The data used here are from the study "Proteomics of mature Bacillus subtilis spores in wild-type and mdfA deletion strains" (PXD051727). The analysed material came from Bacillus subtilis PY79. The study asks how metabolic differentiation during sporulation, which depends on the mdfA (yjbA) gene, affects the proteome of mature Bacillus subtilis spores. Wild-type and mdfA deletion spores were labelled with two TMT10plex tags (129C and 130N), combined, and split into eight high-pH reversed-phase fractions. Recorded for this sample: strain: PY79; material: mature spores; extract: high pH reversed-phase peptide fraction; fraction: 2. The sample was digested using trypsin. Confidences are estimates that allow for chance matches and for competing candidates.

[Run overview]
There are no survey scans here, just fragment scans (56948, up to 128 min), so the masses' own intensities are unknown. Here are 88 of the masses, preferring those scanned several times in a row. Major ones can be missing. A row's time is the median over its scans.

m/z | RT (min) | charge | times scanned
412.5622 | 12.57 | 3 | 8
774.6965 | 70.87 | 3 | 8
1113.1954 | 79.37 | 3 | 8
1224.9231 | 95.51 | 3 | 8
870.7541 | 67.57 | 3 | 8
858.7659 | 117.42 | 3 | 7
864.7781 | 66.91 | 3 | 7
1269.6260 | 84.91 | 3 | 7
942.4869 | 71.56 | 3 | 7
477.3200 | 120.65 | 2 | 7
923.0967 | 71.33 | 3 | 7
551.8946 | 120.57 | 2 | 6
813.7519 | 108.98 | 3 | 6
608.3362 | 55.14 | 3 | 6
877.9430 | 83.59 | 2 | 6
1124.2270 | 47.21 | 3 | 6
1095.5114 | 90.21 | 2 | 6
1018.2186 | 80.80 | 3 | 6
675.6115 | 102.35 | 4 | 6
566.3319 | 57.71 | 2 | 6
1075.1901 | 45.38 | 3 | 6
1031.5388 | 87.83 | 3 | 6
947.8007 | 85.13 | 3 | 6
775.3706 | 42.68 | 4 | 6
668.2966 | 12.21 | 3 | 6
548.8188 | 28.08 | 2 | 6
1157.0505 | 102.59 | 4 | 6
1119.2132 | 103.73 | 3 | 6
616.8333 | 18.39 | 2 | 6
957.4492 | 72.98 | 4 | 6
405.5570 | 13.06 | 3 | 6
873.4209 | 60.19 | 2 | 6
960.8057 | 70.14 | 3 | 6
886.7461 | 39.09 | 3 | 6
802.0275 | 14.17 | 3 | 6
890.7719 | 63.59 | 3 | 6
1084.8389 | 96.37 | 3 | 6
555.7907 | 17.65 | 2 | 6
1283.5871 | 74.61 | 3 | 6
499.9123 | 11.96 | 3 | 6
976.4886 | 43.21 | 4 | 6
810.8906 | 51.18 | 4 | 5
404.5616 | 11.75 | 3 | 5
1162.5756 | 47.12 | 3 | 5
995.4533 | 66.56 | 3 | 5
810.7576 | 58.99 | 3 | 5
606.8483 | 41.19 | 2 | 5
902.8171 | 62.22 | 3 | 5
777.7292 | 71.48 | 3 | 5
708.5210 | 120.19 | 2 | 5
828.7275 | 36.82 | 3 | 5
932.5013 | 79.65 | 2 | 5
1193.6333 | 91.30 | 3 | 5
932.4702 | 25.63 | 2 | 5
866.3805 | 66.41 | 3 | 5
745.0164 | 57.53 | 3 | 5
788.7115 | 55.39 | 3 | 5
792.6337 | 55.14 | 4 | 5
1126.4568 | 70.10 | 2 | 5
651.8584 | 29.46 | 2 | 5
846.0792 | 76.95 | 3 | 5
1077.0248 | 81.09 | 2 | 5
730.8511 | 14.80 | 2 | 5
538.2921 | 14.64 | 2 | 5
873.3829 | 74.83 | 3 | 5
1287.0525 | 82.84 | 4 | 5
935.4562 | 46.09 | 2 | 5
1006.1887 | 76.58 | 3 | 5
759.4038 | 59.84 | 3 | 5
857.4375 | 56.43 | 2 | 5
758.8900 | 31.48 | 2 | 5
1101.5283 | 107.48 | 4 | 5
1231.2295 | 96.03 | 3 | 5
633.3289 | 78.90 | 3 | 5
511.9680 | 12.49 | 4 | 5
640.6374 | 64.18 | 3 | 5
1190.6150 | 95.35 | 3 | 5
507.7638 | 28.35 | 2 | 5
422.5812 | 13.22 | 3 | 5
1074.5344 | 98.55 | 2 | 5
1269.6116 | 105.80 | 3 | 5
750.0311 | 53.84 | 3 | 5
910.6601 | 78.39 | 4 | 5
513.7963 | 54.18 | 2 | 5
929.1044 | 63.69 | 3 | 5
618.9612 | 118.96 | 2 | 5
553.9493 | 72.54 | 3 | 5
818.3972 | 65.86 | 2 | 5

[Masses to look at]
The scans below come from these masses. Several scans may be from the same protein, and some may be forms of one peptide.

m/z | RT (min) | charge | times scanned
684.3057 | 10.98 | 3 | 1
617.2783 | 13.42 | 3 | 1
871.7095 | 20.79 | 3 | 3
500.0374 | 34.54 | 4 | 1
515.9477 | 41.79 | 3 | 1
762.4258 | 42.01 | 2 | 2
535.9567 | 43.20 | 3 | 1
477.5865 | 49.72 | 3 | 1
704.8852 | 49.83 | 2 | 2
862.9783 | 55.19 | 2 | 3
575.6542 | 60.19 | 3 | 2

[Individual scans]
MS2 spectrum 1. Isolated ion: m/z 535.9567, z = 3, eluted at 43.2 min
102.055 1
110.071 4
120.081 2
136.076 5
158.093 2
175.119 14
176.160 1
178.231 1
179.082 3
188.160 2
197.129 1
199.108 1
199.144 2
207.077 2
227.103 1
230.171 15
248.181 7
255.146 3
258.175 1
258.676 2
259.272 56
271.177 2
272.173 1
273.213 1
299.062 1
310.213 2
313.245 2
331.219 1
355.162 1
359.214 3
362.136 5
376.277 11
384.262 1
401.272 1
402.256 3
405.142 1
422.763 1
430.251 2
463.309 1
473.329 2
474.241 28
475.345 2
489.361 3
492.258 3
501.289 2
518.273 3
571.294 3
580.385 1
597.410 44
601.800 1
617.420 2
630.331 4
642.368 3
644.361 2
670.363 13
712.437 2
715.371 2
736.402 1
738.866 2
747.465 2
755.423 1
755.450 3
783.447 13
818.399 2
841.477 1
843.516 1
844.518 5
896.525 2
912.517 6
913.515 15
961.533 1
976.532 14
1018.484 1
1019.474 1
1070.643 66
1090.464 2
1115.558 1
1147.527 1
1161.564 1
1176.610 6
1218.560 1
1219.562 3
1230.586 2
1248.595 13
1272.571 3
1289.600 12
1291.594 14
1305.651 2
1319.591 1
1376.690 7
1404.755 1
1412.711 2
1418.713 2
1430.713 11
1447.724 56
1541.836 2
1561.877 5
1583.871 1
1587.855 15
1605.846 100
Assignment: not identified

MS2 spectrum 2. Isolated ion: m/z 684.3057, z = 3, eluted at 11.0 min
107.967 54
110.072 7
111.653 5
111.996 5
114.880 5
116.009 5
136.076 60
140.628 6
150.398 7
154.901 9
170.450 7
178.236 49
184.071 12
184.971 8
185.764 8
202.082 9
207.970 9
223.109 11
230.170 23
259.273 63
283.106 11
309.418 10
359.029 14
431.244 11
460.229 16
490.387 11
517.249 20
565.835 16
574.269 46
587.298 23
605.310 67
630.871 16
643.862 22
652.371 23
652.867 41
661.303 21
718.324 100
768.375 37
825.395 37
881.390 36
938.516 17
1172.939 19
Assignment: [TMT6plex]-SGGSSYGSGGGSYGSGGGGGGGR
Conf.: 90%
Protein: Keratin, type II cytoskeletal 1 (KRT1, P04264, Homo sapiens) (or a close relative), a common contaminant
Peak identities: y10 (718.324); b5 (605.310); imm(Y) (136.076); y8 (574.269); b6 (768.375); b7 (825.395); y11 (881.390); b5-H2O (587.298); intact tag (230.170); y9 (661.303); y7 (517.249); y6 (460.229); internal GGS-H2O (184.071); b3 (431.244); internal GGS (202.082)

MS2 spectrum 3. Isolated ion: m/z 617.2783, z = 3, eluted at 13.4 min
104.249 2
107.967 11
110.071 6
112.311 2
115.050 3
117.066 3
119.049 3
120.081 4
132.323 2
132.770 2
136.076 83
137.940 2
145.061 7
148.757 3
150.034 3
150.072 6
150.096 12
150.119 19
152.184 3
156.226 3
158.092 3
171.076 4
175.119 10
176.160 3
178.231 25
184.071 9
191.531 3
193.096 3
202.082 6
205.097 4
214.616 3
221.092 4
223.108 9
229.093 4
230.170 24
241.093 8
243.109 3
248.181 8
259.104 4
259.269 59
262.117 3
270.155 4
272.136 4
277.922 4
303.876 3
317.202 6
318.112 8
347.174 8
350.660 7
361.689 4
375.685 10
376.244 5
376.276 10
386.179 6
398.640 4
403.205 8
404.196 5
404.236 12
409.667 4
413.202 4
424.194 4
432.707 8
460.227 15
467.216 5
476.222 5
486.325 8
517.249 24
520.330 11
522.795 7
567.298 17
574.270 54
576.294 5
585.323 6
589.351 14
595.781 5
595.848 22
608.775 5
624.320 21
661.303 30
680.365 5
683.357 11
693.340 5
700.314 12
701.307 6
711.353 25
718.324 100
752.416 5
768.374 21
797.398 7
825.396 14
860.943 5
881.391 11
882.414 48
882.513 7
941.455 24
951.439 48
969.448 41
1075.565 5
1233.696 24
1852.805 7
Compared with scan 2, the neutral mass is about 201.08 Da lighter. Shared peaks include that scan's y6, y7, y8, y9, y10 and y11. Shifted by that mass: that scan's b5 to 404.236 (b2 here), b6 to 567.298 (b3 here), b7 to 624.320 (b4 here).
Assignment: [TMT6plex]-SSYGSGGGSYGSGGGGGGGR
Conf.: 99%
Protein: Keratin, type II cytoskeletal 1 (KRT1, P04264, Homo sapiens) (or a close relative), a common contaminant
Peak identities: y10 (718.324); imm(Y) (136.076); y8 (574.270); b8 (882.414); b9-H2O (951.439); b9 (969.448); y9 (661.303); b5 (711.353); intact tag (230.170); a9 (941.455); y7 (517.249); b6 (768.374); b4 (624.320); b3 (567.298); y6 (460.227); b7 (825.396); b2 (404.236); y10-H2O (700.314); a5 (683.357); y11 (881.391); y1 (175.119); internal GSG-H2O (184.071); y5 (403.205); internal GS (145.061); y10-H2O++ (350.660); a7 (797.398); b1 (317.202); y5-NH3 (386.179); internal GSG (202.082); b5-H2O (693.340); a2 (376.244); y3-NH3 (272.136); internal GSGG (259.104); internal GGGG (229.093); internal YG (221.092); internal YG-CO (193.096); y1-NH3 (158.092); internal GS-CO (117.066); internal GG (115.050)

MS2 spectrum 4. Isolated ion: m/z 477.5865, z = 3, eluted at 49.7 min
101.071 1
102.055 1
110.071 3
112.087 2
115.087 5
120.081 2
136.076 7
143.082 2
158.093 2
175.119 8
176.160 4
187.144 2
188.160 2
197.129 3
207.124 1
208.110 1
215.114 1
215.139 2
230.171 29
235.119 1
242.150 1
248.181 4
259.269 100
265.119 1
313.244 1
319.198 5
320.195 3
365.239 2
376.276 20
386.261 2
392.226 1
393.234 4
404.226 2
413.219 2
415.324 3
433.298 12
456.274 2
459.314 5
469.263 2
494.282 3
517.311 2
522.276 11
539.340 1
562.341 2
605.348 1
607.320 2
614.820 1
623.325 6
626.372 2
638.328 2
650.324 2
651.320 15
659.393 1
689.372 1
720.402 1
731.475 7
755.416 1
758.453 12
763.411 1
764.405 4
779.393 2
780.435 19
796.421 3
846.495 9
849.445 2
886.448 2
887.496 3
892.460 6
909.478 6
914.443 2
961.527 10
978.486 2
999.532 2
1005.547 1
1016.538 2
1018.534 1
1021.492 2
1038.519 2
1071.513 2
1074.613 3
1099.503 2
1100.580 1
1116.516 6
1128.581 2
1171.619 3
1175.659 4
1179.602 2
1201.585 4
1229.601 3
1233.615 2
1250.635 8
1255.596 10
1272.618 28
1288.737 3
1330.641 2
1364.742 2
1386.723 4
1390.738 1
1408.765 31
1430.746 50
Assignment: no confident match

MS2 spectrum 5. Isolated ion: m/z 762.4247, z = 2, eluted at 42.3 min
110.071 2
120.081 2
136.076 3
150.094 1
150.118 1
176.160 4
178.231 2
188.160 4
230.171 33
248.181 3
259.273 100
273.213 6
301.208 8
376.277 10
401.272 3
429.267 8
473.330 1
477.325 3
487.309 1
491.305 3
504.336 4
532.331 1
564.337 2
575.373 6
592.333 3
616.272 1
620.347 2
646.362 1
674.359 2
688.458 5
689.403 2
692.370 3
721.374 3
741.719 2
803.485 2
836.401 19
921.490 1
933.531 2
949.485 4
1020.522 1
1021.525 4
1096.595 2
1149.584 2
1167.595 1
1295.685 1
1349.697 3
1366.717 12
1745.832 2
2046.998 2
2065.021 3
Assignment: [TMT6plex]-AQYEDIAQK[TMT6plex]
Conf.: 99%
Protein: Keratin, type II cytoskeletal 1 (KRT1, P04264, Homo sapiens) (or a close relative), a common contaminant
Peak identities: intact tag (230.171); b5 (836.401); y1 (376.277); b1 (301.208); b2 (429.267); y3 (575.373); a1 (273.213); y4 (688.458); b6 (949.485); y2 (504.336); imm(Y) (136.076); a2 (401.272); b4 (721.374); b3 (592.333); y5 (803.485); a3 (564.337); b7 (1020.522); a6 (921.490); y2-NH3 (487.309)

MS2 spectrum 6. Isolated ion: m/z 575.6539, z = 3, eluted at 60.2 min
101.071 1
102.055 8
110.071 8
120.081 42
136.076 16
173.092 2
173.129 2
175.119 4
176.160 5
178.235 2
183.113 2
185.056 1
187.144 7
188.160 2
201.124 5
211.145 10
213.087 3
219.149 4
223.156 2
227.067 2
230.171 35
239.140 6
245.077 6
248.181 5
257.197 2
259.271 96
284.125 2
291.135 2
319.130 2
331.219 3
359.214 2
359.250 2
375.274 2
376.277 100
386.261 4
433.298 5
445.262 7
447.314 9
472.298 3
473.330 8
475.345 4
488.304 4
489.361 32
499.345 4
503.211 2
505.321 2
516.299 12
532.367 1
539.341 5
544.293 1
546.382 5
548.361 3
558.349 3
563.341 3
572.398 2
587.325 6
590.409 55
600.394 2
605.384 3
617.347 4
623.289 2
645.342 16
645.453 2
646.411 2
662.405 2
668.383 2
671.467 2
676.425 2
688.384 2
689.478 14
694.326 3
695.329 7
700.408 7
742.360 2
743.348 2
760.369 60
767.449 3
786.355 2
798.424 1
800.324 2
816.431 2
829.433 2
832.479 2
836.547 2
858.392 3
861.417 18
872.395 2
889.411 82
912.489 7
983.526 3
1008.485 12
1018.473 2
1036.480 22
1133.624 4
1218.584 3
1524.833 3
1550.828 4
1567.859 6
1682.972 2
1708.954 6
Assignment: [TMT6plex]-TNAEN[Deamidated]EFVTIK[TMT6plex]
Conf.: 99%
Protein: Keratin, type II cytoskeletal 1 (KRT1, P04264, Homo sapiens) (or a close relative), a common contaminant
Peak identities: y1 (376.277); b6 (889.411); b5 (760.369); y3 (590.409); imm(F) (120.081); intact tag (230.171); y2 (489.361); b7 (1036.480); a6 (861.417); b4 (645.342); y4 (689.478); b3 (516.299); a7 (1008.485); imm(E) (102.055); b2 (445.262); internal EN[Deamidated] (245.077); internal VT (201.124); a4 (617.347); a3 (488.304); b1 (331.219); b9-H2O (1218.584); b7-H2O (1018.473); y1-NH3 (359.250); internal EN[Deamidated]-H2O (227.067); internal VT-CO (173.129); y3-H2O (572.398); b5-NH3 (743.348); y5 (836.547); y4-H2O (671.467); internal VT-H2O (183.113); b5-H2O (742.360)

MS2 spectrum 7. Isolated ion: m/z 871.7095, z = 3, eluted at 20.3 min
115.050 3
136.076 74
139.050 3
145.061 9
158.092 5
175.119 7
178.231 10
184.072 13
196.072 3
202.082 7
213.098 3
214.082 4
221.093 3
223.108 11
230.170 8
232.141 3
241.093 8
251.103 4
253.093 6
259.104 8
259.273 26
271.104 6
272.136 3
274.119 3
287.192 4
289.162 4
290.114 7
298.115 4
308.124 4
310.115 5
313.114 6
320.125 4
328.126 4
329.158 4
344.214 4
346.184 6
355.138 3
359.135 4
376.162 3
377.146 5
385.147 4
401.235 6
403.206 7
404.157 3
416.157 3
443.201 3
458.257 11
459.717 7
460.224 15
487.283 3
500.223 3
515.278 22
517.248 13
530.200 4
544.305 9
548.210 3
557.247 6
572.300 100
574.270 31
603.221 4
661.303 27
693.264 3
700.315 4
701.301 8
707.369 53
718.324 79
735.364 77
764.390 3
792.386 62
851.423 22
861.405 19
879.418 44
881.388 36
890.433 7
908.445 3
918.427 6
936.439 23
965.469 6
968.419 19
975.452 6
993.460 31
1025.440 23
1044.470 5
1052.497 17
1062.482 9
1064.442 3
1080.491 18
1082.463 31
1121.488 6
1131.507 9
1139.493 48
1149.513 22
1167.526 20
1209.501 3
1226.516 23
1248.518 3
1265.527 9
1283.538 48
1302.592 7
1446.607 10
Compared with scan 2, this peptide measures about 562.21 Da heavier. Shared peaks include scan 2's y6, y7, y8, y9, y10 and y11. Shifted by that mass: scan 2's b3 to 993.460 (b11 here), b5 to 1167.526 (b13 here).
Assignment: [TMT6plex]-GGGGGGYGSGGSSYGSGGGSYGSGGGGGGGR
Conf.: 99%
Protein: Keratin, type II cytoskeletal 1 (KRT1, P04264, Homo sapiens) (or a close relative), a common contaminant
Peak identities: b6 (572.300); y10 (718.324); b7 (735.364); imm(Y) (136.076); b8 (792.386); a7 (707.369); y17 (1283.538); y15 (1139.493); b9 (879.418); y11 (881.388); y14 (1082.463); b11 (993.460); y8 (574.270); y9 (661.303); y13 (1025.440); b10 (936.439); y16 (1226.516); b13-H2O (1149.513); a9 (851.423); b5 (515.278); b13 (1167.526); y12 (968.419); b9-H2O (861.405); b12 (1080.491); a12 (1052.497); y6 (460.224); y7 (517.248); internal GSG-H2O (184.072); b4 (458.257); internal SY-CO (223.108); y18 (1446.607); internal GS (145.061); a6 (544.305); b12-H2O (1062.482); y17-H2O (1265.527); intact tag (230.170); y10-NH3 (701.301); internal GSGG (259.104); y5 (403.206); internal YGS-H2O (290.114); y1 (175.119); internal GSG (202.082); y8-NH3 (557.247); b11-H2O (975.452); b10-H2O (918.427); b3 (401.235); a11 (965.469); y4 (346.184); y1-NH3 (158.092); y10-H2O (700.315); b2 (344.214); b1 (287.192); y3 (289.162); internal SY (251.103); internal YGS (308.124); y4-NH3 (329.158); internal GY (221.093); y6-NH3 (443.201); a10 (908.445); y7-NH3 (500.223); a5 (487.283); a8 (764.390); y3-NH3 (272.136); internal GG (115.050); y2 (232.141); y16-NH3 (1209.501)

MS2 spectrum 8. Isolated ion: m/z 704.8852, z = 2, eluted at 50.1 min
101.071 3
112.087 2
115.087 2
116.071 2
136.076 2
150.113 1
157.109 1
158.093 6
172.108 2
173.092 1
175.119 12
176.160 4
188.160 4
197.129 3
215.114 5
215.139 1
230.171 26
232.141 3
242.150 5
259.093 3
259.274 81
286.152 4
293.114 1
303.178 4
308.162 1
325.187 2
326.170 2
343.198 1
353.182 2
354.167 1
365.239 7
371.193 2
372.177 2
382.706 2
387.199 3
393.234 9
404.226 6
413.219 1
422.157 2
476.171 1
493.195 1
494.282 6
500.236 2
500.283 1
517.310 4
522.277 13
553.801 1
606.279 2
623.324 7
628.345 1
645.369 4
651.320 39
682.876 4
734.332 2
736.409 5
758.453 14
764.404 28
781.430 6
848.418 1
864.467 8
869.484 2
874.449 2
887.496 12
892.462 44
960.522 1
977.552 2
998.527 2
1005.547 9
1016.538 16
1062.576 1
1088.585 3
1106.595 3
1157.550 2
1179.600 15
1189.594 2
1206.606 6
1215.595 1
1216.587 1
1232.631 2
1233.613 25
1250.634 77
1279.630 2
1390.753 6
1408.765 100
Assignment: [TMT6plex]-YEELQITAGR
Conf.: 99%
Protein: Keratin, type II cytoskeletal 1 (KRT1, P04264, Homo sapiens) (or a close relative), a common contaminant
Peak identities: precursor (1408.765); b5 (892.462); b3 (651.320); b4 (764.404); intact tag (230.171); y9 (1016.538); y7 (758.453); b2 (522.277); y8 (887.496); y1 (175.119); b1 (393.234); b6 (1005.547); a5 (864.467); a3 (623.324); a1 (365.239); y1-NH3 (158.093); y4 (404.226); a2 (494.282); y2-NH3 (215.114); a4 (736.409); y5 (517.310); y3 (303.178); y6 (645.369); y3-NH3 (286.152); b7 (1106.595); b7-H2O (1088.585); y2 (232.141); imm(Q) (101.071); y4-NH3 (387.199); imm(R-NH3) (112.087); internal ELQ (371.193); internal EEL (372.177); internal EELQ (500.236); a6 (977.552); imm(Y) (136.076); internal QIT-H2O (325.187); b5-H2O (874.449); y8-H2O (869.484); internal ELQ-H2O (353.182); y9-H2O (998.527); internal EEL-H2O (354.167); internal QIT (343.198); y5-NH3 (500.283); y6-NH3 (628.345); y1-H2O (157.109)

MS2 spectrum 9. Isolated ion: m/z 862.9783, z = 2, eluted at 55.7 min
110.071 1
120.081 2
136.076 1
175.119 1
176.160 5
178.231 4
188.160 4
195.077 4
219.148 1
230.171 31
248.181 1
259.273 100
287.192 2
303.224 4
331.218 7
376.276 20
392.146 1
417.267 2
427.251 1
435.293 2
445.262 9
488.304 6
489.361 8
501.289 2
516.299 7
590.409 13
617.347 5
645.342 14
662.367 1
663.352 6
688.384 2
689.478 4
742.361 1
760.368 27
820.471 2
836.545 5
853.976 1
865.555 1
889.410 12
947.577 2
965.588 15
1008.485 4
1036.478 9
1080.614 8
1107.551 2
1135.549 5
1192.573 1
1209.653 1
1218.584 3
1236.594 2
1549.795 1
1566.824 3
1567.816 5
The same neutral mass as scan 6, at another charge, but 5 min earlier. Recurring here: that scan's b5, b6, b7, y1, y2, y3, y4 and y5.
Assignment: [TMT6plex]-TNAEN[Deamidated]EFVTIK[TMT6plex]
Conf.: 99%
Protein: Keratin, type II cytoskeletal 1 (KRT1, P04264, Homo sapiens) (or a close relative), a common contaminant
Peak identities: intact tag (230.171); b5 (760.368); y1 (376.276); y6 (965.588); b4 (645.342); y3 (590.409); b6 (889.410); b2 (445.262); b7 (1036.478); y7 (1080.614); y2 (489.361); b1 (331.218); b3 (516.299); a3 (488.304); y5 (836.545); a4 (617.347); b8 (1135.549); a7 (1008.485); y4 (689.478); a1 (303.224); b9-H2O (1218.584); imm(F) (120.081); a2 (417.267); b9 (1236.594); y6-H2O (947.577); a8 (1107.551); b5-H2O (742.361); b2-H2O (427.251); internal N[Deamidated]EF (392.146); precursor-H2O++ (853.976); y8 (1209.653)

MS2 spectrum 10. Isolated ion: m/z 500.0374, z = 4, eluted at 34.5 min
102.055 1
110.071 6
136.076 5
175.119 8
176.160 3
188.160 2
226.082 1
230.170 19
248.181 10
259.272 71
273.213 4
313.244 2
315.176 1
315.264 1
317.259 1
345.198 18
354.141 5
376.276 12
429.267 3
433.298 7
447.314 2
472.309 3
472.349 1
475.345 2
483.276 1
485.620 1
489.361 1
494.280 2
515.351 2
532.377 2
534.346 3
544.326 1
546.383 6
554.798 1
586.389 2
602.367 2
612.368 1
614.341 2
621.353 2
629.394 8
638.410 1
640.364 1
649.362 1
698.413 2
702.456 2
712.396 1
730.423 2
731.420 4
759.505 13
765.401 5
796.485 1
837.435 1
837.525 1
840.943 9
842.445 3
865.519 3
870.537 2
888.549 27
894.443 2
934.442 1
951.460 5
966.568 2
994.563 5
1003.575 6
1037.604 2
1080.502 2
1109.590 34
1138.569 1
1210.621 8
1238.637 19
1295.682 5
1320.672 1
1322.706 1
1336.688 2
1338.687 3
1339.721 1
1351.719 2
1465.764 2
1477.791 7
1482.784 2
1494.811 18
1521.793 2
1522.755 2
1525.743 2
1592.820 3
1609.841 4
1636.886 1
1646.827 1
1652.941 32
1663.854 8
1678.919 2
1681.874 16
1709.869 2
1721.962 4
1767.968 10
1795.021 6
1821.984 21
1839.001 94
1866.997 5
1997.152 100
Assignment: [TMT6plex]-N[Deamidated]K[TMT6plex]YEDEINK[TMT6plex]R
Conf.: 99%
Protein: Keratin, type II cytoskeletal 1 (KRT1, P04264, Homo sapiens) (or a close relative), a common contaminant
Peak identities: b5 (1109.590); y9 (1652.941); y5 (888.549); b6 (1238.637); intact tag (230.170); b1 (345.198); y4 (759.505); y3-NH3 (629.394); y1 (175.119); y6 (1003.575); internal K[TMT6plex]YED (765.401); y8 (1295.682); imm(Y) (136.076); b4 (994.563); b3 (865.519); b2 (702.456); b8 (1465.764); y5-H2O (870.537); b7 (1351.719); y2-NH3 (515.351); a4 (966.568); y2 (532.377); imm(E) (102.055); a3 (837.525)

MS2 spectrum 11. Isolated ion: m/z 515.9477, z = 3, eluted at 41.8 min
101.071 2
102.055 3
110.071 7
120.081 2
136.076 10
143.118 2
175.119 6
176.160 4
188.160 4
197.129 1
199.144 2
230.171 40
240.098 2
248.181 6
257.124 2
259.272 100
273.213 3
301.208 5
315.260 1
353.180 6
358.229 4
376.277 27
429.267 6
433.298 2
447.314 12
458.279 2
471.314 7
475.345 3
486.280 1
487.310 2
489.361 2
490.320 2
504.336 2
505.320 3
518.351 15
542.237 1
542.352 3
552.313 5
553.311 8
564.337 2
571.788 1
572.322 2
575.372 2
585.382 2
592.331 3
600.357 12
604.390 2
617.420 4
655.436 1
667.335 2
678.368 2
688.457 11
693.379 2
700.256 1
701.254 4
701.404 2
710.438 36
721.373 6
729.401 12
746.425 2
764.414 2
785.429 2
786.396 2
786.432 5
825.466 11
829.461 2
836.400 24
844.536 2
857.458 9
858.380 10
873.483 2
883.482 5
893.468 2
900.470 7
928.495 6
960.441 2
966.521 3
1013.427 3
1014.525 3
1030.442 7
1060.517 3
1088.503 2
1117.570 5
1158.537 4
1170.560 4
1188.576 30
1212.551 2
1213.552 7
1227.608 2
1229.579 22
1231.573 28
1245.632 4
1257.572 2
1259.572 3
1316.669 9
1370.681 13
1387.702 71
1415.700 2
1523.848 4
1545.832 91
Assignment: [TMT6plex]-AQYEDIAQK[TMT6plex] + a sodium ion in place of a proton (+21.982 Da) (site open)
Conf.: 40%
Close rivals: other, 60%
Protein: Keratin, type II cytoskeletal 1 (KRT1, P04264, Homo sapiens) (or a close relative), a common contaminant, if the peptide is right
Peak identities: precursor (1545.832); intact tag (230.171); y1 (376.277); y4 (688.457); y5 (825.466); b5 (858.380); imm(Y) (136.076); b4 (721.373); b2 (429.267); b1 (301.208); y7 (1117.570); y8 (1245.632); b8 (1170.560); a1 (273.213); imm(E) (102.055); b3 (592.331); imm(Q) (101.071); y3 (575.372); y2-NH3 (487.310); y2 (504.336); a4 (693.379); a3 (564.337)

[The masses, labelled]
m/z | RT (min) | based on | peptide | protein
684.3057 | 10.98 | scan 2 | [TMT6plex]-SGGSSYGSGGGSYGSGGGGGGGR | KRT1 of Homo sapiens (or a close relative), a contaminant
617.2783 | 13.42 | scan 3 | [TMT6plex]-SSYGSGGGSYGSGGGGGGGR | KRT1 of Homo sapiens (or a close relative), a contaminant
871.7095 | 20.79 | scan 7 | [TMT6plex]-GGGGGGYGSGGSSYGSGGGSYGSGGGGGGGR | KRT1 of Homo sapiens (or a close relative), a contaminant
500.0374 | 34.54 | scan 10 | [TMT6plex]-N[Deamidated]K[TMT6plex]YEDEINK[TMT6plex]R | KRT1 of Homo sapiens (or a close relative), a contaminant
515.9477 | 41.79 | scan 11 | [TMT6plex]-AQYEDIAQK[TMT6plex] with a sodium ion in place of a proton (+21.982 Da); the site is not settled (only a guess) | KRT1 of Homo sapiens (or a close relative), a contaminant, if the peptide is right
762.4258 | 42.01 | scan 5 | [TMT6plex]-AQYEDIAQK[TMT6plex] | KRT1 of Homo sapiens (or a close relative), a contaminant
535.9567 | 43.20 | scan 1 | unknown | -
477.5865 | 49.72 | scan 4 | unknown | -
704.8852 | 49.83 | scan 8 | [TMT6plex]-YEELQITAGR | KRT1 of Homo sapiens (or a close relative), a contaminant
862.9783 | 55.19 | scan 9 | [TMT6plex]-TNAEN[Deamidated]EFVTIK[TMT6plex] | KRT1 of Homo sapiens (or a close relative), a contaminant
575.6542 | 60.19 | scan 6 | [TMT6plex]-TNAEN[Deamidated]EFVTIK[TMT6plex] | KRT1 of Homo sapiens (or a close relative), a contaminant

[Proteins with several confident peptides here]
- Scans 2, 3, 5, 6, 7, 8, 9 and 10: 7 peptides of Keratin, type II cytoskeletal 1 (KRT1, P04264, Homo sapiens), a common contaminant. These scans cover residues 268-288, 356-364, 377-386 and 519-549 of its 644 residues. Scan 11 may belong here too.